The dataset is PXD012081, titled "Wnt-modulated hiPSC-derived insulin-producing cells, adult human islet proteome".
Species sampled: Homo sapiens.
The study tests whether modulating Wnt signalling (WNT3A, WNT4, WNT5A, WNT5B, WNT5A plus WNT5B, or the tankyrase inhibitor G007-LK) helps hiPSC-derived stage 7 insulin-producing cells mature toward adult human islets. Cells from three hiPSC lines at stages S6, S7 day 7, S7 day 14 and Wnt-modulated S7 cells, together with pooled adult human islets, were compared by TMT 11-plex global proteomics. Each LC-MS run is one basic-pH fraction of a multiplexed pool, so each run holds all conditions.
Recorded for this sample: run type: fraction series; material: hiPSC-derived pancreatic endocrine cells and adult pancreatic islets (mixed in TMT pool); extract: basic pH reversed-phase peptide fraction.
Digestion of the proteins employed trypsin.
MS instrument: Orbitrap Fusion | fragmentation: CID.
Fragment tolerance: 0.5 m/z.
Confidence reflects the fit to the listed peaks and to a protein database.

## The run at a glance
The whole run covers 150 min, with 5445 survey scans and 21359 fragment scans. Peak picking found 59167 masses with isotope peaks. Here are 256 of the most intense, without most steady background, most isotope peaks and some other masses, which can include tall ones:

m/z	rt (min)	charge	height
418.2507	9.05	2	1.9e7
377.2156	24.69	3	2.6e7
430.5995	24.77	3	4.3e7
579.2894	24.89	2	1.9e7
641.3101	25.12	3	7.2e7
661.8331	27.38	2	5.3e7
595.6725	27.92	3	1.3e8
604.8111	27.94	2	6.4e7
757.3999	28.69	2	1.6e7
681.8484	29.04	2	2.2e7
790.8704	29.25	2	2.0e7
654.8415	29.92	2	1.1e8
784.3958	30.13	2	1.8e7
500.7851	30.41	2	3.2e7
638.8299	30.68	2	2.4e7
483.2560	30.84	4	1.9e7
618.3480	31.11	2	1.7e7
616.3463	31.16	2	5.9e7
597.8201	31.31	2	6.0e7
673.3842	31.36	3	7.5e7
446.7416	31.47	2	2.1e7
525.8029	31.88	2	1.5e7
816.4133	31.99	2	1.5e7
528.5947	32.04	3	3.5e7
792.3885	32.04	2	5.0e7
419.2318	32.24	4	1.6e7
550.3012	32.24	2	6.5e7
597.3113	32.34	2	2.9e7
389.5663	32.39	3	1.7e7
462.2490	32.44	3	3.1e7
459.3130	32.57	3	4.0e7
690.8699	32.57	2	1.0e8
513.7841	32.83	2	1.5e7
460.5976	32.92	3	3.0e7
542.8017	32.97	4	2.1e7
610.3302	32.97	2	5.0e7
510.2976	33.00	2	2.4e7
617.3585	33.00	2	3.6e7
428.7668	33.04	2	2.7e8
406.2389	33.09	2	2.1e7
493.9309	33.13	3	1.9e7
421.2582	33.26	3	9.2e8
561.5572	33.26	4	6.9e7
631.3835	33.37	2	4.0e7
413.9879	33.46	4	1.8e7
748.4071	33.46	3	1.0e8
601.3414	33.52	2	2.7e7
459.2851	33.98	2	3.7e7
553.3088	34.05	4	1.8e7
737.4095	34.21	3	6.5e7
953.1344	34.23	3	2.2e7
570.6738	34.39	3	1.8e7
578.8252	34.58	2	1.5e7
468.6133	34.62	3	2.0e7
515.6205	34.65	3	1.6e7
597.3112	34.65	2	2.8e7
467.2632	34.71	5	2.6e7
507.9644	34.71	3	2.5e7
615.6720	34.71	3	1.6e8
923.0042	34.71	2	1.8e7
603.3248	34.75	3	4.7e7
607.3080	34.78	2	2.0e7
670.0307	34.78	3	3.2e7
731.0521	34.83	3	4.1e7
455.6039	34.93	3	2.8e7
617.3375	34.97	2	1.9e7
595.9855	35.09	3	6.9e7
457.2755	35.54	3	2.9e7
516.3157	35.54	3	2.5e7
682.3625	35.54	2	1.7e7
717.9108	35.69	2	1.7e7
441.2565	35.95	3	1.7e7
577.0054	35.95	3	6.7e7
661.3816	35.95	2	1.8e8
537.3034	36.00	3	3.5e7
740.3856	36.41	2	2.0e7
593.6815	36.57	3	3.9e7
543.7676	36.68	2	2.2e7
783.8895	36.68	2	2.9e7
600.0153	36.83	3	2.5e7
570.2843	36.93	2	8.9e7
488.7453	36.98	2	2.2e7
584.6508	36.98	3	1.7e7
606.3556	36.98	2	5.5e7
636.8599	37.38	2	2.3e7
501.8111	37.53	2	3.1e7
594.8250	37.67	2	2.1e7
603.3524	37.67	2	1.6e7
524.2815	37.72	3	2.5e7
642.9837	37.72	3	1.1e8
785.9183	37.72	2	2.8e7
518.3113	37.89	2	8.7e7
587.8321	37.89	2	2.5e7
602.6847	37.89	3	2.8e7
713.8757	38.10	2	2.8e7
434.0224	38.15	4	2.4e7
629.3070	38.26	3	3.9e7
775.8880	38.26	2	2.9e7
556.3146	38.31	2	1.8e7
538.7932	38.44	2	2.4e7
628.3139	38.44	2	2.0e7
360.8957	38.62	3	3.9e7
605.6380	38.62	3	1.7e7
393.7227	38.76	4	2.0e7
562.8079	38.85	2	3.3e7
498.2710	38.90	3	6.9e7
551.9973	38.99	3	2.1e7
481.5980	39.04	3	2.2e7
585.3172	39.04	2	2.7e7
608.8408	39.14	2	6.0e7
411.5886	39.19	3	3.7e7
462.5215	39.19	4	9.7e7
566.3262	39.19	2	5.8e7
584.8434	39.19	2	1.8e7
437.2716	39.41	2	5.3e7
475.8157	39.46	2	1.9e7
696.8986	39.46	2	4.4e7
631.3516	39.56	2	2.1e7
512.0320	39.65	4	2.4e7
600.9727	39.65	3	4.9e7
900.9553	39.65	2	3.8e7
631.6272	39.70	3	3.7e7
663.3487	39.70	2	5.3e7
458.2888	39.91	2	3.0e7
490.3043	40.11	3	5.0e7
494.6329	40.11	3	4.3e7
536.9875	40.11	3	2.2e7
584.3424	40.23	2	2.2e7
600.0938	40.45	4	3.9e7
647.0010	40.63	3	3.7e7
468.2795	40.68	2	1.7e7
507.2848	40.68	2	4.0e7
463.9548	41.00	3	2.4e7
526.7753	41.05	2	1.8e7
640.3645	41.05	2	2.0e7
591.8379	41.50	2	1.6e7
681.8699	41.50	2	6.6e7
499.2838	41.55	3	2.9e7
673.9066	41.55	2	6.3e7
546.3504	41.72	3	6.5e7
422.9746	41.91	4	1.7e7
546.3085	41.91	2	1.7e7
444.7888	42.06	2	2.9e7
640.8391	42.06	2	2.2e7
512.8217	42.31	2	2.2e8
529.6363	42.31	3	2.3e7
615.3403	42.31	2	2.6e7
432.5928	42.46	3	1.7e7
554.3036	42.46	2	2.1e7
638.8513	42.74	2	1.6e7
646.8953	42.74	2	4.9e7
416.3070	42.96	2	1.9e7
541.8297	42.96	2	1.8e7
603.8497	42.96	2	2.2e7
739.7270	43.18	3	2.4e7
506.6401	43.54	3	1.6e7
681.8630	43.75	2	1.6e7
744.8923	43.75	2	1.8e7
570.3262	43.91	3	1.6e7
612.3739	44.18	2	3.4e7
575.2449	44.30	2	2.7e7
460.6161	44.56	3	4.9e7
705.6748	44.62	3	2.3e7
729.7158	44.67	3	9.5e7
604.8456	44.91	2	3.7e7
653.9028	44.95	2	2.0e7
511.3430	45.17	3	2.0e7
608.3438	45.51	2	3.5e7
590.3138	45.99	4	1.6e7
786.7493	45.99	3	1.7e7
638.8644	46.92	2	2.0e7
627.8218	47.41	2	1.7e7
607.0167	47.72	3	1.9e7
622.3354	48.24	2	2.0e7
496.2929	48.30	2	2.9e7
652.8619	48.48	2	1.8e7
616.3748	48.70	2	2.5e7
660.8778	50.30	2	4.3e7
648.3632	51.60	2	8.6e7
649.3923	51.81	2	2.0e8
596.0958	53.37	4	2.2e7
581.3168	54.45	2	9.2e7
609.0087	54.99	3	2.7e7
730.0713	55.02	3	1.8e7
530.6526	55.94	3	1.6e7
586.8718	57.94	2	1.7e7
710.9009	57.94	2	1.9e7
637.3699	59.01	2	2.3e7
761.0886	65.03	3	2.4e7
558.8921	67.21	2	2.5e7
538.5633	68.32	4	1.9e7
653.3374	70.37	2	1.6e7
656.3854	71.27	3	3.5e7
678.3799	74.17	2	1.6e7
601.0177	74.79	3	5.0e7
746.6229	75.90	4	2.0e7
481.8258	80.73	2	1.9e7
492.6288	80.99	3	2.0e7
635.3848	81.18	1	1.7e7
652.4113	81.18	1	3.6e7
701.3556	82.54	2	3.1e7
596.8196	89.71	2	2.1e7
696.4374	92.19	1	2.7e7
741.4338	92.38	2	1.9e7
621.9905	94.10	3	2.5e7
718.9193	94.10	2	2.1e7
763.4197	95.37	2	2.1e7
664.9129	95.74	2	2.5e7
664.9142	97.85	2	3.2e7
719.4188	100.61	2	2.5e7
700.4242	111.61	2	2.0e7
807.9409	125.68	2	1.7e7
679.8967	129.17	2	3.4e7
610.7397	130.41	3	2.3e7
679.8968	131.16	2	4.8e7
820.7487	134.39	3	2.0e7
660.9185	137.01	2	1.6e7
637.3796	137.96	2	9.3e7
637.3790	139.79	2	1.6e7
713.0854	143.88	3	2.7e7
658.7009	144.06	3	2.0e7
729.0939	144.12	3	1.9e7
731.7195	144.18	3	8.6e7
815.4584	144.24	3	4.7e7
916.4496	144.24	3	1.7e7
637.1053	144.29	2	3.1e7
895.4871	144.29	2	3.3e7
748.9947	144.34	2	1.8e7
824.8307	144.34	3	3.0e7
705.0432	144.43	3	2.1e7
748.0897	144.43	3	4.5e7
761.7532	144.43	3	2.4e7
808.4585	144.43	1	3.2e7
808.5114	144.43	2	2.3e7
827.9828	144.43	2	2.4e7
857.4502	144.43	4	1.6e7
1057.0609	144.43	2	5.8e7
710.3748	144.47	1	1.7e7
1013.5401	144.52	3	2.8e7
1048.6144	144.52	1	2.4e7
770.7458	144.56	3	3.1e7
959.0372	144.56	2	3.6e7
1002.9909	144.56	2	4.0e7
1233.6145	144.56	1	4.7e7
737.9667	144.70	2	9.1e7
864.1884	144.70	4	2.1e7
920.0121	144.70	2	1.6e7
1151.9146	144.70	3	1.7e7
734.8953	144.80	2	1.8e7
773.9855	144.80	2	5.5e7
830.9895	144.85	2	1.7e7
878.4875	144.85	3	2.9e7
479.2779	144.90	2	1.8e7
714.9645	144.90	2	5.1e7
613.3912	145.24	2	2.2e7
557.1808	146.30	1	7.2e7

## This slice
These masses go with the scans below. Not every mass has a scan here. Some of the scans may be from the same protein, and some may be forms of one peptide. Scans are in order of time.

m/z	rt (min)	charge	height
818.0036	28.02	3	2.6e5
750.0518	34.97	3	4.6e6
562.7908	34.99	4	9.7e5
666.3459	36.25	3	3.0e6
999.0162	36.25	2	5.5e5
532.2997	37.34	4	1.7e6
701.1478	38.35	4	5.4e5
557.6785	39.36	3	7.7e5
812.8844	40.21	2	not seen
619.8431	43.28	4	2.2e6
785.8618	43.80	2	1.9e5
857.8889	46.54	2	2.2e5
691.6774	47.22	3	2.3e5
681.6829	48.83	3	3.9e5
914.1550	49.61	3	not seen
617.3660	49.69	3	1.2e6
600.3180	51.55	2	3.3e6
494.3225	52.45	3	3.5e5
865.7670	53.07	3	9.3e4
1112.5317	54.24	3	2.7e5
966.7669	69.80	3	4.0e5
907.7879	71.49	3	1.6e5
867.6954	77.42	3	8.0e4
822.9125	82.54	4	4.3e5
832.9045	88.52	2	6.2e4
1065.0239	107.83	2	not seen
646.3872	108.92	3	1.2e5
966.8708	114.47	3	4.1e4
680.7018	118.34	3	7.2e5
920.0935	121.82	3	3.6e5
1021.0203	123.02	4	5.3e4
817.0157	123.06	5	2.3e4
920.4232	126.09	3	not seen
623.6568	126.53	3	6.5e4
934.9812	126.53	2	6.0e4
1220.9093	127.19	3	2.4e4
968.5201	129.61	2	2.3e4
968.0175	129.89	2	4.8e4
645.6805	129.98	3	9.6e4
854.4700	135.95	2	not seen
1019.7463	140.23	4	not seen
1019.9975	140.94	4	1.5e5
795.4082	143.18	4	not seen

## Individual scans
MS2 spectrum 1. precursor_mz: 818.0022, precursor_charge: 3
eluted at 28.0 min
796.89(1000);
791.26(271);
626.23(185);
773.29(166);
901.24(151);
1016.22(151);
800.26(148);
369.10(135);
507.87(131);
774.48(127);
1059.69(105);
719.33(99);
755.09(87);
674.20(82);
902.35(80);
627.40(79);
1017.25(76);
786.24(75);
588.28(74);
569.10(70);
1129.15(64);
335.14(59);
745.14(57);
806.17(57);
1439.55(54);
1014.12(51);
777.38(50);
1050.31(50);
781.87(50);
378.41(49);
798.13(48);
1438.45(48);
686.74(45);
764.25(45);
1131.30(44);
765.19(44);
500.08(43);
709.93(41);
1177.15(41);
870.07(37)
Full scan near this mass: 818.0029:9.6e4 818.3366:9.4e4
Best match: [+229.1629]-LC[+57.0215]NGVQDC[+57.0215]M[+15.9949]DGSDEGPHC[+57.0215]R 99%
Identified fragments: 335.14 [y2]; 569.10 [y4]; 626.23 [y5]; 755.09 [y6]; 870.07 [y7]; 1014.12 [y9]; 507.87 [y9++]; 1129.15 [y10]; 674.20 [b4]; 773.29 [b5]; 901.24 [b6]; 1016.22 [b7]; 1438.45 [b10]; 1059.69 [b17++]; 1050.31 [b17-H2O++]; 627.40 [y5 M+1]; 902.35 [b6 M+1]; 1017.25 [b7 M+1]

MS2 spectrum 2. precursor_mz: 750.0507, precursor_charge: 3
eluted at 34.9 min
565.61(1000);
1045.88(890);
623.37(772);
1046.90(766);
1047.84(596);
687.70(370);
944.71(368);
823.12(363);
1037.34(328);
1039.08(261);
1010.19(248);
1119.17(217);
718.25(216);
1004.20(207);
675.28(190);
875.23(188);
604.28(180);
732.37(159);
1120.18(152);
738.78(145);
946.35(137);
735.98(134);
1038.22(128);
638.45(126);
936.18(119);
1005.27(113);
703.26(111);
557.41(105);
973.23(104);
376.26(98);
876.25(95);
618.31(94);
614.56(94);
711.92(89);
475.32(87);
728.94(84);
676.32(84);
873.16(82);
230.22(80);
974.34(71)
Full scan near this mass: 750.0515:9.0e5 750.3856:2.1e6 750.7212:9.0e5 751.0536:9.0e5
Best match: [+229.1629]-MNEAAEEDRQLNNQK[+229.1629] 99%
Identified fragments: 376.26 [y1]; 618.31 [y3]; 732.37 [y4]; 973.23 [y6]; 565.61 [y7++]; 687.70 [y9++]; 823.12 [y12++]; 944.71 [y14++]; 475.32 [b2]; 604.28 [b3]; 675.28 [b4]; 875.23 [b6]; 1004.20 [b7]; 638.45 [b9++]; 873.16 [b13++]; 718.25 [a5]; 676.32 [b4 M+1]; 876.25 [b6 M+1]; 974.34 [y6 M+1]; 1005.27 [b7 M+1]

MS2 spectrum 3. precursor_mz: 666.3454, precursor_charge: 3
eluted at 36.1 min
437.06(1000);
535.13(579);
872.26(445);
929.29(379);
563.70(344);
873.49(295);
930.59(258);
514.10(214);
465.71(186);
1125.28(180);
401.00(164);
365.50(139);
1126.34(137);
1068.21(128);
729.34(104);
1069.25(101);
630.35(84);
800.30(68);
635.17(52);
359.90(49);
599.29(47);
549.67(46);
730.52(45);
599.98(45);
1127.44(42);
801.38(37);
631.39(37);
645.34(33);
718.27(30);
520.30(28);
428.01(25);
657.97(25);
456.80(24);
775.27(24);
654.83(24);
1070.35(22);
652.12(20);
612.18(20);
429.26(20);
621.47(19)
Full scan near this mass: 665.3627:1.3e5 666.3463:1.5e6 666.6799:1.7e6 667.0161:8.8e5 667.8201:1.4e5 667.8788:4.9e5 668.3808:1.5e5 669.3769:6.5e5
Best match: [+229.1629]-GAASNVAEPVPGPTGGSSGR 99%
Identified fragments: 520.30 [y6]; 718.27 [y8]; 775.27 [y9]; 872.26 [y10]; 437.06 [y10++]; 1068.21 [y12]; 535.13 [y12++]; 599.29 [y13++]; 429.26 [b3]; 630.35 [b5]; 729.34 [b6]; 800.30 [b7]; 929.29 [b8]; 1125.28 [b10]; 563.70 [b10++]; 401.00 [a3 or b7++]; 730.52 [b6 M+1]; 801.38 [b7 M+1]; 1069.25 [y12 M+1]; 1126.34 [b10 M+1]

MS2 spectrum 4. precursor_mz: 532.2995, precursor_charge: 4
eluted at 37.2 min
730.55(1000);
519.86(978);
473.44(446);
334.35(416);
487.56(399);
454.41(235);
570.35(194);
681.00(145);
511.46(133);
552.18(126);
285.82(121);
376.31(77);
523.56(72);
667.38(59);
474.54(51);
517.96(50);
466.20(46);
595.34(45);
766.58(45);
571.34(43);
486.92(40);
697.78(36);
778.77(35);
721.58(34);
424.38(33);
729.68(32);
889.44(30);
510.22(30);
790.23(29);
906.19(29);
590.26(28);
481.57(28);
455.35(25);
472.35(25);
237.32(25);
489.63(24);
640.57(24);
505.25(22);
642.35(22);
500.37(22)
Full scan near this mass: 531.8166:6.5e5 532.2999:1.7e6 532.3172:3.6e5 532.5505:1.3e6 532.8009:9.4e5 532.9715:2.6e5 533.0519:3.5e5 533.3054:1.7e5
Best match: [+229.1629]-EVHHDIREDVPPPK[+229.1629] 99%
Identified fragments: 376.31 [y1]; 473.44 [y2]; 570.35 [y3]; 285.82 [y3++]; 667.38 [y4]; 334.35 [y4++]; 640.57 [y9++]; 511.46 [y11+++]; 595.34 [b3]; 424.38 [b5++]; 681.00 [b9++]; 454.41 [b9+++]; 730.55 [b10++]; 487.56 [b10+++]; 519.86 [b11+++]; 552.18 [b12+++]; 474.54 [y2 M+1]; 571.34 [y3 M+1]

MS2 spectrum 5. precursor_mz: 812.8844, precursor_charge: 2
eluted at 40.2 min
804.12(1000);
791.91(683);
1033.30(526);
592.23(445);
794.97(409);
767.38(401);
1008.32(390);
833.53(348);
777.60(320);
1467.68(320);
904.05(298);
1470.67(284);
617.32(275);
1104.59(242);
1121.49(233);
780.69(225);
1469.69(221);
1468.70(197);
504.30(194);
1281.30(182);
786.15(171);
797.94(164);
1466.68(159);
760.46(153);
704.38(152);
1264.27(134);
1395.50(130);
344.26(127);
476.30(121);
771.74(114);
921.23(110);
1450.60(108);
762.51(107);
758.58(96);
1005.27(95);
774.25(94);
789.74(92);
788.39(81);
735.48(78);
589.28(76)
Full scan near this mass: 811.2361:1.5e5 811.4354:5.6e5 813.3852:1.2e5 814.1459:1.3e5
Best match: [+229.1629]-NC[+57.0215]LSEAEAC[+57.0215]VSR 99%
Identified fragments: 592.23 [y5]; 921.23 [y8]; 1008.32 [y9]; 1121.49 [y10]; 1281.30 [y11]; 344.26 [b1]; 504.30 [b2]; 617.32 [b3]; 704.38 [b4]; 833.53 [b5]; 1033.30 [b7]; 1104.59 [b8]; 1450.60 [b11]; 774.25 [y7-H2O]; 476.30 [a2]; 589.28 [a3]; 804.12 [prec-H2O++]

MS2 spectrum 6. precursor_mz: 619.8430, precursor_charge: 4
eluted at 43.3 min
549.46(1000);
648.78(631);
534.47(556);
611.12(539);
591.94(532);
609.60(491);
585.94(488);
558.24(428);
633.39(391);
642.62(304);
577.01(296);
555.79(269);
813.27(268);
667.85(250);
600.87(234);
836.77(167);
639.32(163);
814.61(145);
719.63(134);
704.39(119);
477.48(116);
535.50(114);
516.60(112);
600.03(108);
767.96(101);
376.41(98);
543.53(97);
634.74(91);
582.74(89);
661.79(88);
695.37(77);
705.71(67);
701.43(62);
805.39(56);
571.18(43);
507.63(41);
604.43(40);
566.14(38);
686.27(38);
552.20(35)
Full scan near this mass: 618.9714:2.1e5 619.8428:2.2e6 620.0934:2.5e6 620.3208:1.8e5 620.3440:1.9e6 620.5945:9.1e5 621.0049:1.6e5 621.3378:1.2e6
Best match: [+229.1629]-NVIQEPRPC[+57.0215]GGPHTAVGTK[+229.1629] 95%
Identified fragments: 376.41 [y1]; 477.48 [y2]; 534.47 [y3]; 633.39 [y4]; 704.39 [y5]; 805.39 [y6]; 813.27 [b5]; 719.63 [b11++]; 767.96 [b12++]; 836.77 [b13++]; 558.24 [b13+++]; 591.94 [b14+++]; 535.50 [y3 M+1]

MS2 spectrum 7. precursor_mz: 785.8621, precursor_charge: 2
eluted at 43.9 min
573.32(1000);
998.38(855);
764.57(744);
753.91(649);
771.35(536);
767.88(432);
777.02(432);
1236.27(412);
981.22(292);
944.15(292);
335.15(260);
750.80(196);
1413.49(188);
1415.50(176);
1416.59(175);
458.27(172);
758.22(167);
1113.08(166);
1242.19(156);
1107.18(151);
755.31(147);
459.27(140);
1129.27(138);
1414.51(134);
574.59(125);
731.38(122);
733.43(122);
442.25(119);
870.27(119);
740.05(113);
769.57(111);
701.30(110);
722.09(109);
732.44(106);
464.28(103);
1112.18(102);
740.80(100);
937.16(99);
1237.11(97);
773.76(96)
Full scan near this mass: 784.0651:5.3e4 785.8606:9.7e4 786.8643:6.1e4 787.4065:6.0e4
Best match: [+229.1629]-VEDQGWYEC[+57.0215]R 99%
Identified fragments: 335.15 [y2]; 870.27 [y6]; 998.38 [y7]; 1113.08 [y8]; 1242.19 [y9]; 458.27 [b2]; 573.32 [b3]; 701.30 [b4]; 758.22 [b5]; 944.15 [b6]; 1107.18 [b7]; 1236.27 [b8]; 981.22 [y7-NH3]; 740.05 [b5-H2O]; 777.02 [prec-H2O++]; 1237.11 [b8 M+1]

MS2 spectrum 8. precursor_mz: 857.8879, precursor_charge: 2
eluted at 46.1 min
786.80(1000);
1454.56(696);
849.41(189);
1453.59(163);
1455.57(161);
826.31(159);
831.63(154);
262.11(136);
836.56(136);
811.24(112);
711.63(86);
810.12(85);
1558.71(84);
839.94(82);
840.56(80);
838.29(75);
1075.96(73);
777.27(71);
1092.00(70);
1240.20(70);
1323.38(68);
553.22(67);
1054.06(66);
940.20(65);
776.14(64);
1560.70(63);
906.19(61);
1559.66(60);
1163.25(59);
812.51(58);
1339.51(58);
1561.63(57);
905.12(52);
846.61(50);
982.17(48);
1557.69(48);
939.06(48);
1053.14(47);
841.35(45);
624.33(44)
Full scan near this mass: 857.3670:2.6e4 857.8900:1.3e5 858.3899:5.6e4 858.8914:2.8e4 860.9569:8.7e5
Best match: [+229.1629]-YC[+57.0215]AGEENWVDSR 90%
Identified fragments: 262.11 [y2]; 553.22 [b2]; 624.33 [b3]; 1453.59 [b10]

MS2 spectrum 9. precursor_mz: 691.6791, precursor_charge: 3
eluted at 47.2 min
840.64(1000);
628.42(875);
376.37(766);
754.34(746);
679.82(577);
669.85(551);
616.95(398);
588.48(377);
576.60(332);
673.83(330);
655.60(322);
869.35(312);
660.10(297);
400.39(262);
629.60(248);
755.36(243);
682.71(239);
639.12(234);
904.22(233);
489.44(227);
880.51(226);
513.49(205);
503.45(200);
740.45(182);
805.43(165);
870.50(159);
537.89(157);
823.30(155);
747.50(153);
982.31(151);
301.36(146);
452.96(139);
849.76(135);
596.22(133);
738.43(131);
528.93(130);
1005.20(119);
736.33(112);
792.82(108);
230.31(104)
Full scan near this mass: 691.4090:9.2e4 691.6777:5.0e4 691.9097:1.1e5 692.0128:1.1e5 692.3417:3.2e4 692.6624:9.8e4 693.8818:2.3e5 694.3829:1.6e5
Best match: [+229.1629]-C[+57.0215]PC[+57.0215]SAVTSTGSC[+57.0215]SIK[+229.1629] 99%
Identified fragments: 376.37 [y1]; 489.44 [y2]; 576.60 [y3]; 880.51 [y6]; 805.43 [b5]; 452.96 [b6++]; 503.45 [b7++]; 792.82 [b13++]; 849.76 [b14++]; 537.89 [b8-H2O++]; 588.48 [b9-H2O++]; 616.95 [b10-H2O++]; 740.45 [b12-H2O++]; 840.64 [b14-H2O++]

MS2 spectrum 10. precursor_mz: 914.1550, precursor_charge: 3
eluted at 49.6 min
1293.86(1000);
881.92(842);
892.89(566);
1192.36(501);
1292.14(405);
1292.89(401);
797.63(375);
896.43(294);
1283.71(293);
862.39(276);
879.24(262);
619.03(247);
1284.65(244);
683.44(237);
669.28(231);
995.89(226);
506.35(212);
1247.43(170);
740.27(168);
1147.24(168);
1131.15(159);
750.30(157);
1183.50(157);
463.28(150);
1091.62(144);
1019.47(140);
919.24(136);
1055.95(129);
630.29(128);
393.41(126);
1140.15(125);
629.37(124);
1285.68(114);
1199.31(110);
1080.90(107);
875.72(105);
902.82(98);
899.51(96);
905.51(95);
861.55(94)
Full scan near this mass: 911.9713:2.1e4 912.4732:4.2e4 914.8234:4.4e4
Best match: [+229.1629]-QSNASSDVEVEEK[+229.1629]ETSVSK[+229.1629] 99%
Identified fragments: 463.28 [y2]; 750.30 [y5]; 879.24 [y6]; 619.03 [y7++]; 683.44 [y8++]; 797.63 [y10++]; 1055.95 [y15++]; 1091.62 [y16++]; 1192.36 [y18++]; 630.29 [b4]; 919.24 [b7]; 1147.24 [b9]; 995.89 [b14++]; 1080.90 [b16-H2O++]; 862.39 [y6-NH3 or y11++]

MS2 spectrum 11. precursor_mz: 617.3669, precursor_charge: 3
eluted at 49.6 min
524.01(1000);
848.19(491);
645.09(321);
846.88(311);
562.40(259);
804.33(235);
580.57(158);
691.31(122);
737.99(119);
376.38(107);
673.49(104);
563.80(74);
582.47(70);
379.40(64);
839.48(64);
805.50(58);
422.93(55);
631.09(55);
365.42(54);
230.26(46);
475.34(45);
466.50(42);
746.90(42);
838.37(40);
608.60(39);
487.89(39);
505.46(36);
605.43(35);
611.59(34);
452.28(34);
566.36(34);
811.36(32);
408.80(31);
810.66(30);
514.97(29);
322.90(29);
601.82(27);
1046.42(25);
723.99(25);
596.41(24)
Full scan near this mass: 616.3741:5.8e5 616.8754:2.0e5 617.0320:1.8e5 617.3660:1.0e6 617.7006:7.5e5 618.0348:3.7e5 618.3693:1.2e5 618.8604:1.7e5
Best match: [+229.1629]-K[+229.1629]GLSSDLEGEK[+229.1629] 99%
Identified fragments: 376.38 [y1]; 505.46 [y2]; 562.40 [y3]; 691.31 [y4]; 804.33 [y5]; 322.90 [b2++]; 379.40 [b3++]; 422.93 [b4++]; 466.50 [b5++]; 524.01 [b6++]; 580.57 [b7++]; 645.09 [b8++]; 673.49 [b9++]; 737.99 [b10++]; 611.59 [prec-H2O+++]; 805.50 [y5 M+1]

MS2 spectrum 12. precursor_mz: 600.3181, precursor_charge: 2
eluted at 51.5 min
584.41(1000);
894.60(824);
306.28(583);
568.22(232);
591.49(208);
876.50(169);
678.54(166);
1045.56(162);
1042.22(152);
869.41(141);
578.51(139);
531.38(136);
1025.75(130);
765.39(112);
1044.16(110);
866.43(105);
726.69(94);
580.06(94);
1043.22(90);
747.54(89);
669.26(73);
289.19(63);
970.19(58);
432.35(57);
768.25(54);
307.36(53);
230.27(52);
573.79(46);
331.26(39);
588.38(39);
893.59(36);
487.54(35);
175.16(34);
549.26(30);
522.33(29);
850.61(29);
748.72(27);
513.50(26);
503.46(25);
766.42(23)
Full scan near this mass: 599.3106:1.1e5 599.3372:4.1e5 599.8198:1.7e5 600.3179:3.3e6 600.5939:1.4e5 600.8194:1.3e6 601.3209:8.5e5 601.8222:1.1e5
Best match: [+229.1629]-TTVFSEMR 99%
Identified fragments: 175.16 [y1]; 306.28 [y2]; 522.33 [y4]; 669.26 [y5]; 768.25 [y6]; 869.41 [y7]; 331.26 [b1]; 432.35 [b2]; 531.38 [b3]; 678.54 [b4]; 765.39 [b5]; 894.60 [b6]; 1025.75 [b7]; 289.19 [y2-NH3]; 513.50 [b3-H2O]; 747.54 [b5-H2O]; 876.50 [b6-H2O]; 503.46 [a3]; 591.49 [prec-H2O++]; 748.72 [b5-H2O M+1]; 766.42 [b5 M+1]

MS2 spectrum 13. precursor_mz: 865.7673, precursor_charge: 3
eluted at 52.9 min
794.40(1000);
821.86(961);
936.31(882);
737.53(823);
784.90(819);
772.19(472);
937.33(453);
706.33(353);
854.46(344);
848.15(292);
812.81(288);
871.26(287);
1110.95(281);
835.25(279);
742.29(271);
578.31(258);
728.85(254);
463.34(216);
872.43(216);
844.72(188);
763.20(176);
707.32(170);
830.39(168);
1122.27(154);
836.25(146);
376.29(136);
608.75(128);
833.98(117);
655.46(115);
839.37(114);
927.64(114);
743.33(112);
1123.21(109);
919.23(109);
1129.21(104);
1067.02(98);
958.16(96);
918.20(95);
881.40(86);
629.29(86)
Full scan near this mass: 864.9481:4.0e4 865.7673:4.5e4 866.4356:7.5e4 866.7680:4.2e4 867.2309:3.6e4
Best match: [+229.1629]-VDNALQ[+0.9840]SGNSQESVTEQDSK[+229.1629] 50%; alternatively [+229.1629]-VDNALQSGN[+0.9840]SQESVTEQDSK[+229.1629] 25%; alternatively [+229.1629]-VDN[+0.9840]ALQSGNSQESVTEQDSK[+229.1629] 15%
Localization is not certain.
Identified fragments (top candidate): 376.29 [y1]; 463.34 [y2]; 578.31 [y3]; 706.33 [y4]; 835.25 [y5]; 936.31 [y6]; 1122.27 [y8]; 927.64 [y15++]; 629.29 [b4]; 742.29 [b5]; 871.26 [b6]; 608.75 [b10++]; 737.53 [b12++]; 830.39 [b14++]; 1067.02 [b18++]; 707.32 [y4 M+1]; 743.33 [b5 M+1]; 836.25 [y5 M+1]; 937.33 [y6 M+1]; 1123.21 [y8 M+1]

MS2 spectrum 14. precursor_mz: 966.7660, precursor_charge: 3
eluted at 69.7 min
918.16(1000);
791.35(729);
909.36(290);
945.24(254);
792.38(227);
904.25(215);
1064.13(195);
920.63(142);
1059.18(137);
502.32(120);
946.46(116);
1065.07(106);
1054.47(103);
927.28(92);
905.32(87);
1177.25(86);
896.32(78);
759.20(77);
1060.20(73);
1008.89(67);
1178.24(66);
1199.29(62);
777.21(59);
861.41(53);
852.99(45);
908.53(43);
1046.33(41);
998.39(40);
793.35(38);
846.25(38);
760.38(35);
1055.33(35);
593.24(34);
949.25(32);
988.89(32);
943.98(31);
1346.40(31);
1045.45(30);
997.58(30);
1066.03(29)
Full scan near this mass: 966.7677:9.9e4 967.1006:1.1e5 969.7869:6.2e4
Best match: [+229.1629]-GTNPC[+57.0215]SVNN[+0.9840]GDC[+57.0215]SQLC[+57.0215]LPTSETTR 60%; alternatively [+229.1629]-GTNPC[+57.0215]SVN[+0.9840]NGDC[+57.0215]SQLC[+57.0215]LPTSETTR 15%
Localization is not certain.
Identified fragments (top candidate): 593.24 [y5]; 791.35 [y7]; 904.25 [y8]; 1064.13 [y9]; 1177.25 [y10]; 920.63 [y16++]; 502.32 [b3]; 759.20 [b5]; 846.25 [b6]; 945.24 [b7]; 1059.18 [b8]; 1346.40 [b11]; 861.41 [b14++]; 918.16 [b15++]; 1054.47 [b17++]; 1046.33 [y9-H2O]; 927.28 [b7-H2O]; 988.89 [b16-H2O++]; 1045.45 [b17-H2O++]; 909.36 [b15-NH3++ or b15-H2O++]; 760.38 [b5 M+1]; 792.38 [y7 M+1]; 905.32 [y8 M+1]; 1060.20 [b8 M+1]; 1065.07 [y9 M+1]; 1178.24 [y10 M+1]

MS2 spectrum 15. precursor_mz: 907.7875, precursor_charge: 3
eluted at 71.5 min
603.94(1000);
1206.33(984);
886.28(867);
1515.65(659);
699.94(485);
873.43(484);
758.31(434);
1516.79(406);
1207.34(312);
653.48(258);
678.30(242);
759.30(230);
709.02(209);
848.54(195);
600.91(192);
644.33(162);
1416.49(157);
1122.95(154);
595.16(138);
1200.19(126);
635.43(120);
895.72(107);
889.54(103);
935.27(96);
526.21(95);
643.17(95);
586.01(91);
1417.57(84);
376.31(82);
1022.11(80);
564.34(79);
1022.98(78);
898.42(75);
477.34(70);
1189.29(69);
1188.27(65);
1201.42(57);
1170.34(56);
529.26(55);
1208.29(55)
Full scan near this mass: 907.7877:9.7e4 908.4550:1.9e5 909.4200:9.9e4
Best match: [+229.1629]-LSAEENPDDSEVPSSSGINSTK[+229.1629] 99%
Identified fragments: 376.31 [y1]; 477.34 [y2]; 564.34 [y3]; 678.30 [y4]; 848.54 [y6]; 935.27 [y7]; 1206.33 [y10]; 603.94 [y10++]; 653.48 [y11++]; 873.43 [b6]; 600.91 [b9++]; 1416.49 [b11]; 1515.65 [b12]; 758.31 [b12++]; 1122.95 [b20++]; 699.94 [b11-H2O++]; 644.33 [y11-H2O++ or b10++]; 709.02 [b11++ or y12-H2O++]; 1207.34 [y10 M+1]; 1417.57 [b11 M+1]; 1516.79 [b12 M+1]

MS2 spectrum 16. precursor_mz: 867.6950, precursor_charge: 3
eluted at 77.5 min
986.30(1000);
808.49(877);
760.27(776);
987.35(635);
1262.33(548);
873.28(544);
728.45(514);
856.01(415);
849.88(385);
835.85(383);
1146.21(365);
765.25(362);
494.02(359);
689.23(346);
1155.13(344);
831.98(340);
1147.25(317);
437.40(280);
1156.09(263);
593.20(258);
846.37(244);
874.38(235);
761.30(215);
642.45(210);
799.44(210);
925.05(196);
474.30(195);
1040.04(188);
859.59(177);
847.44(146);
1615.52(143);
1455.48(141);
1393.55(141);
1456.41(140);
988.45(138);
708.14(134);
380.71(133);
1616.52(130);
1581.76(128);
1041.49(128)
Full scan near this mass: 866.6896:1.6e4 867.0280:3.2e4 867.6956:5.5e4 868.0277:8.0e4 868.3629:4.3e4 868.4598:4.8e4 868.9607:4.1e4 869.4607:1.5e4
Best match: [+229.1629]-C[+57.0215]VAEALLC[+57.0215]N[+0.9840]GQDDC[+57.0215]GDSSDER 85%; alternatively [+229.1629]-C[+57.0215]VAEALLC[+57.0215]NGQ[+0.9840]DDC[+57.0215]GDSSDER 5%
Localization is not certain.
Identified fragments (top candidate): 593.20 [y5]; 708.14 [y6]; 765.25 [y7]; 925.05 [y8]; 1040.04 [y9]; 1155.13 [y10]; 642.45 [y11++]; 1455.48 [y13]; 728.45 [y13++]; 1615.52 [y14]; 808.49 [y14++]; 689.23 [b4]; 760.27 [b5]; 380.71 [b5++]; 873.28 [b6]; 437.40 [b6++]; 986.30 [b7]; 1146.21 [b8]; 799.44 [y14-H2O++ or y14-NH3++]; 761.30 [b5 M+1]; 874.38 [b6 M+1]; 987.35 [b7 M+1]; 1147.25 [b8 M+1]; 1156.09 [y10 M+1]; 1456.41 [y13 M+1]; 1616.52 [y14 M+1]

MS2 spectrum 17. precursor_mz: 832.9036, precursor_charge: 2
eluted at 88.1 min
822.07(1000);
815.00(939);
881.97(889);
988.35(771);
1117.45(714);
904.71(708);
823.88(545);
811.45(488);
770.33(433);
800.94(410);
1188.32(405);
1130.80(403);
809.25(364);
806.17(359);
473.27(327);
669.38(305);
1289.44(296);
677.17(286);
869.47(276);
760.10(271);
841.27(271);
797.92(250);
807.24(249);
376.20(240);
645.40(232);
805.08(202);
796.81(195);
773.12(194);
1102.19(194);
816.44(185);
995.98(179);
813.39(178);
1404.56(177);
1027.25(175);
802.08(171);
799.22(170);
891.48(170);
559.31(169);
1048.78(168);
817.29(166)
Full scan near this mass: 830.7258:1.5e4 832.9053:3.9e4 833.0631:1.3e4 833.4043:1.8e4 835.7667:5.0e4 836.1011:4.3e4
Best match: [+229.1629]-GPDGLTAFEATDNQ 99%
Identified fragments: 376.20 [y3]; 677.17 [y6]; 669.38 [b5]; 770.33 [b6]; 841.27 [b7]; 988.35 [b8]; 1117.45 [b9]; 1188.32 [b10]; 1289.44 [b11]; 1404.56 [b12]; 813.39 [a7]; 823.88 [prec-H2O++]

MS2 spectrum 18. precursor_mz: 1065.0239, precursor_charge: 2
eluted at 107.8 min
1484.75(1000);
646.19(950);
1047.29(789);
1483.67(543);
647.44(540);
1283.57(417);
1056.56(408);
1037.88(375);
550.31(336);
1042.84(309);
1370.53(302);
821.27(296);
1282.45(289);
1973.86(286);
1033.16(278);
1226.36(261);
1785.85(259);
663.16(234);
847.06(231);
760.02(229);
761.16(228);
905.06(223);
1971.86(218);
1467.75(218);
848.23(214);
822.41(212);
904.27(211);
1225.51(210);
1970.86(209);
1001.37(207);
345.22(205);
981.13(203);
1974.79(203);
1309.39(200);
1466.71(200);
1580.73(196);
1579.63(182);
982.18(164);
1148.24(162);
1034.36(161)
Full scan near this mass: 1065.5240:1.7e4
Best match: [+229.1629]-DWDNSGPFC[+57.0215]GTISSK[+229.1629] 99%
Identified fragments: 550.31 [y3]; 663.16 [y4]; 821.27 [y6]; 981.13 [y7]; 1225.51 [y9]; 1282.45 [y10]; 1483.67 [y12]; 345.22 [b1]; 646.19 [b3]; 760.02 [b4]; 847.06 [b5]; 904.27 [b6]; 1001.37 [b7]; 1148.24 [b8]; 1579.63 [b12]; 1466.71 [b11 or y12-NH3]

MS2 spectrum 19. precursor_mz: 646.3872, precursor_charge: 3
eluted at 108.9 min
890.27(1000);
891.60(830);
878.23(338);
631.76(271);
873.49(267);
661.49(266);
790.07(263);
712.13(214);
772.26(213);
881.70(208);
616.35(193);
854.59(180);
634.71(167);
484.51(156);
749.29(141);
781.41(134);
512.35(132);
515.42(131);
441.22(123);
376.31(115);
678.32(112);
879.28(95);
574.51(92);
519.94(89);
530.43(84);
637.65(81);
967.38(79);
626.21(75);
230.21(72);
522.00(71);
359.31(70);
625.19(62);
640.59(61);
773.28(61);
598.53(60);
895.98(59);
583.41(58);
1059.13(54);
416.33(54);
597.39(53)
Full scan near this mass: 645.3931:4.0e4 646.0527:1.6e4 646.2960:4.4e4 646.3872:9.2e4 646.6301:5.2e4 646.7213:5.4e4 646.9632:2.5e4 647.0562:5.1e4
Best match: [+229.1629]-EGVTPWASFK[+229.1629]K[+229.1629] 99%
Identified fragments: 376.31 [y1]; 484.51 [y4++]; 519.94 [y5++]; 661.49 [y7++]; 712.13 [y8++]; 790.07 [y10++]; 416.33 [b2]; 515.42 [b3]; 616.35 [b4]; 598.53 [b4-H2O]; 640.59 [prec-H2O+++]

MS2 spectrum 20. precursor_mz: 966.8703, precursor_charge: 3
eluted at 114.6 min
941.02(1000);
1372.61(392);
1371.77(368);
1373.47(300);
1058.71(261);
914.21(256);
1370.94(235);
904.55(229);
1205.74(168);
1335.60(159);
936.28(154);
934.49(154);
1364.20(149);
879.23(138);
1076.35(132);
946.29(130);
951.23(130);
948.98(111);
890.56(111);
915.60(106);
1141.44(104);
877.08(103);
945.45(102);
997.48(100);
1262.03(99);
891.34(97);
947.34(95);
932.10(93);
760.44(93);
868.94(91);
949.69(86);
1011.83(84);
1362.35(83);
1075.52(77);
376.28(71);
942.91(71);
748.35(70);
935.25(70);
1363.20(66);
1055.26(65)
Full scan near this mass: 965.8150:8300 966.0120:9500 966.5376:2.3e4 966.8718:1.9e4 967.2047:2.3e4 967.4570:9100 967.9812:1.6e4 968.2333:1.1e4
Best match: [+229.1629]-AMK[+229.1629]DEEK[+229.1629]MELQEMQLK[+229.1629] isolated at M+1 85%
Identified fragments: 376.28 [y1]; 748.35 [y4]; 868.94 [y10++]; 997.48 [y12++]; 1055.26 [y13++]; 904.55 [b4]; 760.44 [b7++]; 890.56 [b9++]; 1075.52 [b12++]; 1141.44 [b13++]; 1262.03 [b15++]

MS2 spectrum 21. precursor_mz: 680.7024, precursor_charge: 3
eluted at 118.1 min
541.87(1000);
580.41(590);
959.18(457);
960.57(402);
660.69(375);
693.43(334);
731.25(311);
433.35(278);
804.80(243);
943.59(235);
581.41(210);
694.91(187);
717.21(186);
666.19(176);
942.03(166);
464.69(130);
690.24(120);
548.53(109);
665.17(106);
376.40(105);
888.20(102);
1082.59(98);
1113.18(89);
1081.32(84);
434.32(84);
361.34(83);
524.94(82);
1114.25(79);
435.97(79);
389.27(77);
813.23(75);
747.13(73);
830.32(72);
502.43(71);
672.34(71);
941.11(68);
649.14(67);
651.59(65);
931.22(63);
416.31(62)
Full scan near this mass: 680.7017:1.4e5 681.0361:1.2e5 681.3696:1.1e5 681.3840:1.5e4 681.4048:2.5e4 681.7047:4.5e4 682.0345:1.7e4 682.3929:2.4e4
Best match: [+229.1629]-WNC[+57.0215]PTAPGPHLFGK[+229.1629] 99%
Identified fragments: 376.40 [y1]; 433.35 [y2]; 580.41 [y3]; 693.43 [y4]; 830.32 [y5]; 1081.32 [y8]; 361.34 [y8+++]; 690.24 [b3]; 888.20 [b5]; 959.18 [b6]; 731.25 [b11++]; 672.34 [b3-H2O]; 665.17 [b10-H2O++]; 502.43 [a2]; 434.32 [y2 M+1]; 581.41 [y3 M+1]

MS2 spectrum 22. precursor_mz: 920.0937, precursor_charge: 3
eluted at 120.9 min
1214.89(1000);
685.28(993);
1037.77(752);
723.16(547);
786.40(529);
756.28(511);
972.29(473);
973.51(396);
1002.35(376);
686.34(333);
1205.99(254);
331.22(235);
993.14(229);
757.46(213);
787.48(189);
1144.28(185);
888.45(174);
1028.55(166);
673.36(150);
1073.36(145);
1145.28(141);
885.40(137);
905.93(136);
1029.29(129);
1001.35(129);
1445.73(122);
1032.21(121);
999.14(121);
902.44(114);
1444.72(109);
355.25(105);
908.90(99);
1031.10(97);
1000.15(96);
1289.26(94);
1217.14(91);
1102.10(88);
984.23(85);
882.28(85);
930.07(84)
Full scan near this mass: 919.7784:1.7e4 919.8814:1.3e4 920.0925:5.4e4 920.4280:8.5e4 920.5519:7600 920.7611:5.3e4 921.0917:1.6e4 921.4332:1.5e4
Best match: [+229.1629]-DNLTLWTADNAGEEGGEAPQEPQS 90%
Identified fragments: 331.22 [y3]; 685.28 [y6]; 756.28 [y7]; 885.40 [y8]; 999.14 [y10]; 673.36 [b4]; 786.40 [b5]; 972.29 [b6]; 1073.36 [b7]; 1444.72 [b11]; 723.16 [b11++]; 908.90 [b15++]; 1002.35 [b17++]; 1037.77 [b18++]; 1214.89 [b21++]; 993.14 [b17-H2O++]; 1028.55 [b18-H2O++]; 686.34 [y6 M+1]; 757.46 [y7 M+1]; 787.48 [b5 M+1]; 1000.15 [y10 M+1]; 1445.73 [b11 M+1]

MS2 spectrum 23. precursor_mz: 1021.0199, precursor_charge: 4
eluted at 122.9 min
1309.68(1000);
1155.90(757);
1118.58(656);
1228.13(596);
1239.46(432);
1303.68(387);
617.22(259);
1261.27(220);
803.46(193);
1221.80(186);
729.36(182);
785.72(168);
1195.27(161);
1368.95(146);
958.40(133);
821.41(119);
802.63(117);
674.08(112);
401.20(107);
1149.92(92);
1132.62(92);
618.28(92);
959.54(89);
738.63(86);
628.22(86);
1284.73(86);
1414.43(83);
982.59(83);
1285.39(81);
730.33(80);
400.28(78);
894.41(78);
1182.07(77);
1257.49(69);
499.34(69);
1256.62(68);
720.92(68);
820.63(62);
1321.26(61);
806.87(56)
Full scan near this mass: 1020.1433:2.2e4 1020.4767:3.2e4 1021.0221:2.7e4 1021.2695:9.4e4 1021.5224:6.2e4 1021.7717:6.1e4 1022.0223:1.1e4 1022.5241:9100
Best match: [+229.1629]-AVVTEPAK[+229.1629]GEEAFQMSEVDEESGLK[+229.1629]DSEPER 99%
Identified fragments: 401.20 [y3]; 617.22 [y5]; 674.08 [y10++]; 738.63 [y11++]; 1256.62 [y20++]; 1321.26 [y21++]; 1414.43 [y23++]; 1118.58 [y26+++]; 1195.27 [y28+++]; 1228.13 [y29+++]; 1261.27 [y30+++]; 400.28 [b2]; 499.34 [b3]; 729.36 [b5]; 628.22 [b8++]; 720.92 [b10++]; 785.72 [b11++]; 821.41 [b12++]; 894.41 [b13++]; 958.40 [b14++]; 1182.07 [b18++]; 1239.46 [b19++]; 1303.68 [b20++]; 1155.90 [b26+++]; 618.28 [y5 M+1]; 730.33 [b5 M+1]

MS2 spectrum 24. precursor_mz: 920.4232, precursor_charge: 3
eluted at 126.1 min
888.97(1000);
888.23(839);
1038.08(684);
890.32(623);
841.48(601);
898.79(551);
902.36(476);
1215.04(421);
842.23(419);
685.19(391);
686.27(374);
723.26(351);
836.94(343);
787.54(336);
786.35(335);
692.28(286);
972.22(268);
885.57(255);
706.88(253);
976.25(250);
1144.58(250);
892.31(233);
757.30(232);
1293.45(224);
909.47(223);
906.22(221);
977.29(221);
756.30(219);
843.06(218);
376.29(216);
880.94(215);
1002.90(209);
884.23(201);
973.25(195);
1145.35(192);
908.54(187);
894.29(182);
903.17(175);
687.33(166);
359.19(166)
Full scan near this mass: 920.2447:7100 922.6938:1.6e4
Best match: [+229.1629]-DNLTLWTADN[+0.9840]AGEEGGEAPQEPQS 40%; alternatively [+229.1629]-DN[+0.9840]LTLWTADNAGEEGGEAPQEPQS 30%
Localization is not certain.
Identified fragments (top candidate): 685.19 [y6]; 756.30 [y7]; 786.35 [b5]; 972.22 [b6]; 1144.58 [b8]; 880.94 [b14++]; 909.47 [b15++]; 1002.90 [b17++]; 1038.08 [b18++]; 1215.04 [b21++]; 973.25 [b6 M+1]

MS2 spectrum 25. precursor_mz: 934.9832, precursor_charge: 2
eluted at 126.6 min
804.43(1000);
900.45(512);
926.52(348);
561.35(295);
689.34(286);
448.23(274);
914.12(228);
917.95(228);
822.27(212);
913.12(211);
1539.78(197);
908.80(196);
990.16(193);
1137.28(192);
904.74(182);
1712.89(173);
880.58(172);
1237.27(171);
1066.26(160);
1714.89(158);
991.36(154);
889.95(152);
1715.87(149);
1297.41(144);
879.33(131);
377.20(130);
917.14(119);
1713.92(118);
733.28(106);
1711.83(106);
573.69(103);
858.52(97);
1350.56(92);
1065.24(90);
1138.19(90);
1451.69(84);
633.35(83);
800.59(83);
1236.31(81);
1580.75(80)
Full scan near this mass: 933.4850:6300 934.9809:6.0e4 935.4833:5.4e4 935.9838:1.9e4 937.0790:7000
Best match: [+229.1629]-TNQC[+57.0215]AGEFVITFPR 90%
Identified fragments: 633.35 [y5]; 879.33 [y7]; 1065.24 [y9]; 733.28 [b4]; 804.43 [b5]; 990.16 [b7]; 1137.28 [b8]; 1236.31 [b9]; 1138.19 [b8 M+1]

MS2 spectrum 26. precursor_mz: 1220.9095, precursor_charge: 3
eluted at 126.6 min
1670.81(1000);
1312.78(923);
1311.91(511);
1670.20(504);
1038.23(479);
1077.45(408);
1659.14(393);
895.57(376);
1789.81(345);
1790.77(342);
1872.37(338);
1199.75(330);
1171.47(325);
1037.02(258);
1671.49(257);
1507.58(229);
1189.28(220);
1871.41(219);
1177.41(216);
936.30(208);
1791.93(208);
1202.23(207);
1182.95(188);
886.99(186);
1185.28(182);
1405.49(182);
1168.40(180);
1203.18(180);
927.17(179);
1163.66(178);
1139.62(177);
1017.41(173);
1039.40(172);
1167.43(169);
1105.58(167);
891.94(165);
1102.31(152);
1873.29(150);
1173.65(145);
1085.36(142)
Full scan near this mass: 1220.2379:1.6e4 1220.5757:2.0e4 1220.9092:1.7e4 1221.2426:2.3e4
Best match: [+229.1629]-DRWEEAGPPSALSSSAPGQGPEADGQ[+0.9840]WASADFR isolated at M+1 35%; alternatively [+229.1629]-DRWEEAGPPSALSSSAPGQGPEADGQWASADFR isolated at M+2 20%
A deamidated peptide is hard to tell from a heavier isotope of the unmodified one.
Identified fragments (top candidate): 1038.23 [y9]; 1507.58 [y14]; 1789.81 [y17]; 895.57 [y17++]; 936.30 [b16++]; 1077.45 [b19++]; 1105.58 [b20++]; 1311.91 [b24++]; 1670.20 [b31++]; 927.17 [b16-H2O++]; 1039.40 [y9 M+1]; 1790.77 [y17 M+1]

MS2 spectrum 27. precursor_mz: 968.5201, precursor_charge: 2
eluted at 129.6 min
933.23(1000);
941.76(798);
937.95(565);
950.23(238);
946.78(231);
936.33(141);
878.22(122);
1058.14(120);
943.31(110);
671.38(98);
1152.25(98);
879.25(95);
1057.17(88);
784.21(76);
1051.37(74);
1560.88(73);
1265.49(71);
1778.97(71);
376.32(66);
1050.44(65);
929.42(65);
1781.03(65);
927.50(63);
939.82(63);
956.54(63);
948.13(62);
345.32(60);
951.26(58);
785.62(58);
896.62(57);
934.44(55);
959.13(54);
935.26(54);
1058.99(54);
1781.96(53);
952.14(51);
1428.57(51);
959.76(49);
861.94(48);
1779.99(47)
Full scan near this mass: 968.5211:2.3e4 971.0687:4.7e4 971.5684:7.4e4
Best match: [+229.1629]-DYYLTGDQNFLK[+229.1629] isolated at M+1 65%
Identified fragments: 376.32 [y1]; 878.22 [y5]; 1050.44 [y7]; 671.38 [b3]; 784.21 [b4]; 1057.17 [b7]; 1428.57 [b10-H2O]

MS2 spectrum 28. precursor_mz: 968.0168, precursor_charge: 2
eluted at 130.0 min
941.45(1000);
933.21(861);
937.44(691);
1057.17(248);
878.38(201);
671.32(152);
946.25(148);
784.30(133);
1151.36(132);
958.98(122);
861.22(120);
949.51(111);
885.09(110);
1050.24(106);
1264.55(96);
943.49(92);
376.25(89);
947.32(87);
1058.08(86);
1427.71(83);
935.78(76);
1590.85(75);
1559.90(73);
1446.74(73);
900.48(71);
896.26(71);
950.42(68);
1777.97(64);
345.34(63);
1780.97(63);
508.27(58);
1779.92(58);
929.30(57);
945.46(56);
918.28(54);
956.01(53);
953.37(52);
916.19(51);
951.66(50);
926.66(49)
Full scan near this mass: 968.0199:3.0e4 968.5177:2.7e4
Best match: [+229.1629]-DYYLTGDQNFLK[+229.1629] 99%
Identified fragments: 376.25 [y1]; 878.38 [y5]; 1050.24 [y7]; 1151.36 [y8]; 1264.55 [y9]; 1427.71 [y10]; 1590.85 [y11]; 345.34 [b1]; 508.27 [b2]; 671.32 [b3]; 784.30 [b4]; 885.09 [b5]; 1057.17 [b7]; 1446.74 [b10]; 1559.90 [b11]; 861.22 [y5-NH3]; 958.98 [prec-H2O++]; 1058.08 [b7 M+1]

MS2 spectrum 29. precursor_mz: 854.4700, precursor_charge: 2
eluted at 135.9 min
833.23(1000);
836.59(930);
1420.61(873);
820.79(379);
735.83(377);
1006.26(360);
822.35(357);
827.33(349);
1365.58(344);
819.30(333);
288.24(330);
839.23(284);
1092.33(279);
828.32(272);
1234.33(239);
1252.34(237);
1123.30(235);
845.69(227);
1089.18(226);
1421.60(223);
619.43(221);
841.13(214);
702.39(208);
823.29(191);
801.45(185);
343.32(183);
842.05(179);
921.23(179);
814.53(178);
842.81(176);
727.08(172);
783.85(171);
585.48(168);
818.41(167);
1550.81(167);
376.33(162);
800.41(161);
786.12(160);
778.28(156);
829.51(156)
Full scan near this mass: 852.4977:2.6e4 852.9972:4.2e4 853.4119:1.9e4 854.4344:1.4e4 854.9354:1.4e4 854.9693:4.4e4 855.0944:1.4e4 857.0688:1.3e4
Best match: [+229.1629]-IIESC[+57.0215]QEAFILR 90%
Identified fragments: 288.24 [y2]; 619.43 [y5]; 1123.30 [y9]; 1252.34 [y10]; 1365.58 [y11]; 343.32 [b1]; 585.48 [b3]; 1089.18 [b7]; 1420.61 [b10]; 1234.33 [y10-H2O]; 845.69 [prec-H2O++]; 1421.60 [b10 M+1]

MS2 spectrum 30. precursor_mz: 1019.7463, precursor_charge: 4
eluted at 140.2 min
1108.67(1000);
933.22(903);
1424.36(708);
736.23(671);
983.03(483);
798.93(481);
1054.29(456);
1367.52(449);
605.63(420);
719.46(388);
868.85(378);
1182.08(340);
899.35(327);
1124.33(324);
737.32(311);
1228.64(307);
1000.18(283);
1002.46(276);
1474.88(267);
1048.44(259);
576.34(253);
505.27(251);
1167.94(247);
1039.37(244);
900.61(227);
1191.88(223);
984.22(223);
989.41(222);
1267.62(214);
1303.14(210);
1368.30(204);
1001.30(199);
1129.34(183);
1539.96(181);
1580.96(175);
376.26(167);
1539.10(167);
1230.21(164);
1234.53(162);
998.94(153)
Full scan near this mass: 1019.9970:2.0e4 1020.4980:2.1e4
Best match: [+229.1629]-AALVPNEERPMGTGPDPDGLDGNAELTETYC[+57.0215]AEK[+229.1629] 90%
Identified fragments: 376.26 [y1]; 505.27 [y2]; 576.34 [y3]; 736.23 [y4]; 899.35 [y5]; 1129.34 [y7]; 605.63 [b9++]; 719.46 [b11++]; 933.22 [b16++]; 1039.37 [b18++]; 1124.33 [b20++]; 1182.08 [b21++]; 1367.52 [b25++]; 1539.10 [b28++]; 1000.18 [y6 or y16++]; 737.32 [y4 M+1]

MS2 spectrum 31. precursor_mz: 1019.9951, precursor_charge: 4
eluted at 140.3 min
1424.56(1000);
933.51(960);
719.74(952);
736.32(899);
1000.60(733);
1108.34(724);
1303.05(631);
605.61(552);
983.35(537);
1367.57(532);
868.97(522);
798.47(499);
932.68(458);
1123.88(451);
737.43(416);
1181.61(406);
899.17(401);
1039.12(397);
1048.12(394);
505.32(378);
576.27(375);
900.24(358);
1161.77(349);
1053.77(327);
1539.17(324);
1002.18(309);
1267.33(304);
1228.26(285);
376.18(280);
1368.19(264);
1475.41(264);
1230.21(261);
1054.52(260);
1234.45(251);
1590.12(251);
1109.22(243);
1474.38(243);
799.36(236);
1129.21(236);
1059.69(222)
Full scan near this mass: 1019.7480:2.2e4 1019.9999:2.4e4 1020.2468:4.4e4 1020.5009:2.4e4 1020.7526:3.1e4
Compared with scan 30, the neutral mass is about 1.00 Da heavier. The peaks in common include that scan's b25++, b28++, y1, y2, y3, y4, y5 and y7.
Best match: [+229.1629]-AALVPNEERPMGTGPDPDGLDGN[+0.9840]AELTETYC[+57.0215]AEK[+229.1629] 70%; alternatively [+229.1629]-AALVPN[+0.9840]EERPMGTGPDPDGLDGNAELTETYC[+57.0215]AEK[+229.1629] 15%
Localization is not certain.
Identified fragments (top candidate): 376.18 [y1]; 505.32 [y2]; 576.27 [y3]; 736.32 [y4]; 899.17 [y5]; 1000.60 [y6]; 1129.21 [y7]; 1053.77 [b8]; 605.61 [b9++]; 719.74 [b11++]; 798.47 [b13++]; 1039.12 [b18++]; 1123.88 [b20++]; 1181.61 [b21++]; 1267.33 [b23++]; 1303.05 [b24++]; 1367.57 [b25++]; 1424.56 [b26++]; 1474.38 [b27++]; 1539.17 [b28++]; 1590.12 [b29++]; 737.43 [y4 M+1]

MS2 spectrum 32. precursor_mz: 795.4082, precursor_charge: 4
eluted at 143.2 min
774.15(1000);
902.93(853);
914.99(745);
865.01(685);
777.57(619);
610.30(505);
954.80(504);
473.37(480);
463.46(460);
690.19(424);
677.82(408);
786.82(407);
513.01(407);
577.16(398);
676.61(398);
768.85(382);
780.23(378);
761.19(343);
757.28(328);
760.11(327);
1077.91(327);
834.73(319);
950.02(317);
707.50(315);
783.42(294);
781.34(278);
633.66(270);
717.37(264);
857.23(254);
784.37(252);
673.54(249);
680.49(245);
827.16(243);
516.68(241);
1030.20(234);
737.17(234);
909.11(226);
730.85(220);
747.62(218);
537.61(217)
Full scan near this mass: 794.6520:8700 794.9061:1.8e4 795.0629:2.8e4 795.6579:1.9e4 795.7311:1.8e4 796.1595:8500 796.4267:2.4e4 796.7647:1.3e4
Best match: [+229.1629]-LSGTEAHVLGLVNHAVAQNEEGDAAYQR 90%
Identified fragments: 780.23 [y7]; 1077.91 [y20++]; 717.37 [b5]; 463.46 [b7++]; 513.01 [b8++]; 865.01 [b15++]; 914.99 [b16++]; 610.30 [b16+++]; 950.02 [b17++]; 577.16 [b15+++ or y10++]; 676.61 [b18+++ or y12++]; 761.19 [b13++ or y14++]

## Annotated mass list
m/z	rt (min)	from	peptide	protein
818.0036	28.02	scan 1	[+229.1629]-LC[+57.0215]NGVQDC[+57.0215]M[+15.9949]DGSDEGPHC[+57.0215]R	LRP1
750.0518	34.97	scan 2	[+229.1629]-MNEAAEEDRQLNNQK[+229.1629]	IWS1
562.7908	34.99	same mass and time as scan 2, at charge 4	[+229.1629]-MNEAAEEDRQLNNQK[+229.1629]	IWS1
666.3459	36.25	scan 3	[+229.1629]-GAASNVAEPVPGPTGGSSGR	FGFBP3
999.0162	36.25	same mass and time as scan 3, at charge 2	[+229.1629]-GAASNVAEPVPGPTGGSSGR	FGFBP3
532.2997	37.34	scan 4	[+229.1629]-EVHHDIREDVPPPK[+229.1629]	CXADR
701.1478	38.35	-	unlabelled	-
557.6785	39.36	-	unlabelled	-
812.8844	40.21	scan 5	[+229.1629]-NC[+57.0215]LSEAEAC[+57.0215]VSR	KDM5C
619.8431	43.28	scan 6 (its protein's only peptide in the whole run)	[+229.1629]-NVIQEPRPC[+57.0215]GGPHTAVGTK[+229.1629]	DOLPP1 (rests on one peptide)
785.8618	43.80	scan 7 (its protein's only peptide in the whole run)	[+229.1629]-VEDQGWYEC[+57.0215]R	IGSF9 (rests on one peptide)
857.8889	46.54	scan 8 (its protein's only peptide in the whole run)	[+229.1629]-YC[+57.0215]AGEENWVDSR	ATP11A (rests on one peptide)
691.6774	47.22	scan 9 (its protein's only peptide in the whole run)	[+229.1629]-C[+57.0215]PC[+57.0215]SAVTSTGSC[+57.0215]SIK[+229.1629]	MEGF9 (rests on one peptide)
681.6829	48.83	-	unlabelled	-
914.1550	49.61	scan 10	[+229.1629]-QSNASSDVEVEEK[+229.1629]ETSVSK[+229.1629]	PSIP1
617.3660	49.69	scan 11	[+229.1629]-K[+229.1629]GLSSDLEGEK[+229.1629]	AKAP12
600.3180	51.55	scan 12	[+229.1629]-TTVFSEMR	WNT1
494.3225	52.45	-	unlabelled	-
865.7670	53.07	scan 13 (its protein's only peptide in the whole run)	[+229.1629]-VDNALQ[+0.9840]SGNSQESVTEQDSK[+229.1629] (site uncertain)	IGKC (or a close relative) (rests on one peptide)
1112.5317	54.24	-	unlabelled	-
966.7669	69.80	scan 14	[+229.1629]-GTNPC[+57.0215]SVNN[+0.9840]GDC[+57.0215]SQLC[+57.0215]LPTSETTR (uncertain)	LRP1, if the peptide is right
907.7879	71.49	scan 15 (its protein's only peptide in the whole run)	[+229.1629]-LSAEENPDDSEVPSSSGINSTK[+229.1629]	GTF3C3 (rests on one peptide)
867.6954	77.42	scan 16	[+229.1629]-C[+57.0215]VAEALLC[+57.0215]N[+0.9840]GQDDC[+57.0215]GDSSDER (site uncertain)	LRP1
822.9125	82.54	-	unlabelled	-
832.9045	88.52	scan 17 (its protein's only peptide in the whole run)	[+229.1629]-GPDGLTAFEATDNQ	MTPN (rests on one peptide)
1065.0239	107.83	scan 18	[+229.1629]-DWDNSGPFC[+57.0215]GTISSK[+229.1629]	PALS2
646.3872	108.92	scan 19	[+229.1629]-EGVTPWASFK[+229.1629]K[+229.1629]	AKAP12
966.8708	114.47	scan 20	[+229.1629]-AMK[+229.1629]DEEK[+229.1629]MELQEMQLK[+229.1629] isolated at M+1	TPM2 (or a close relative)
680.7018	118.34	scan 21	[+229.1629]-WNC[+57.0215]PTAPGPHLFGK[+229.1629]	WNT1
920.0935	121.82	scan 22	[+229.1629]-DNLTLWTADNAGEEGGEAPQEPQS	SFN
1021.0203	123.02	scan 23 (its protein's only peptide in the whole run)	[+229.1629]-AVVTEPAK[+229.1629]GEEAFQMSEVDEESGLK[+229.1629]DSEPER	ZNF638 (rests on one peptide)
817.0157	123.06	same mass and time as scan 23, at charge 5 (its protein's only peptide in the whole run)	[+229.1629]-AVVTEPAK[+229.1629]GEEAFQMSEVDEESGLK[+229.1629]DSEPER	ZNF638 (rests on one peptide)
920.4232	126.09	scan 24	[+229.1629]-DNLTLWTADN[+0.9840]AGEEGGEAPQEPQS (only a guess)	SFN, if the peptide is right
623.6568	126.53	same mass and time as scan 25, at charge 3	[+229.1629]-TNQC[+57.0215]AGEFVITFPR	KDM5C (or a close relative)
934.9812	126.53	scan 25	[+229.1629]-TNQC[+57.0215]AGEFVITFPR	KDM5C (or a close relative)
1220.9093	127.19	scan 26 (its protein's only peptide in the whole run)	[+229.1629]-DRWEEAGPPSALSSSAPGQGPEADGQ[+0.9840]WASADFR isolated at M+1 (only a guess)	DIDO1, if the peptide is right (rests on one peptide)
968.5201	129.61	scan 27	[+229.1629]-DYYLTGDQNFLK[+229.1629] isolated at M+1 (uncertain)	GBA2, if the peptide is right
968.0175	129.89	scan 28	[+229.1629]-DYYLTGDQNFLK[+229.1629]	GBA2
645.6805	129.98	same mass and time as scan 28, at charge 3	[+229.1629]-DYYLTGDQNFLK[+229.1629]	GBA2
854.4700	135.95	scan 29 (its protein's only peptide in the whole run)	[+229.1629]-IIESC[+57.0215]QEAFILR	ERCC4 (rests on one peptide)
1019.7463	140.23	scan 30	[+229.1629]-AALVPNEERPMGTGPDPDGLDGNAELTETYC[+57.0215]AEK[+229.1629]	FGFBP3
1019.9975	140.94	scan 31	[+229.1629]-AALVPNEERPMGTGPDPDGLDGN[+0.9840]AELTETYC[+57.0215]AEK[+229.1629] (site uncertain)	FGFBP3
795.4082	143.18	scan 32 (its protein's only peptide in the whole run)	[+229.1629]-LSGTEAHVLGLVNHAVAQNEEGDAAYQR	ECHDC2 (rests on one peptide)

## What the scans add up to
- Scans 1 and 16: 2 peptides of Prolow-density lipoprotein receptor-related protein 1 (LRP1, Q07954). These scans cover residues 91-109 and 2917-2937 of its 4544 residues. Scan 14 may belong here too.
- Scans 3, 30 and 31: 2 peptides of Fibroblast growth factor-binding protein 3 (FGFBP3, Q8TAT2). These scans cover residues 31-50 and 211-244 of its 258 residues.
- Scans 5 and 25: 2 peptides of Lysine-specific demethylase 5C (KDM5C, P41229). These scans cover residues 586-599 and 817-828 of its 1560 residues. 1 of the peptides could also come from a close relative.
- Scans 11 and 19: 2 peptides of A-kinase anchor protein 12 (AKAP12, Q02952). These scans cover residues 605-615 and 1494-1504 of its 1782 residues.
- Scans 12 and 21: 2 peptides of Proto-oncogene Wnt-1 (WNT1, P04628). These scans cover residues 102-115 and 208-215 of its 370 residues.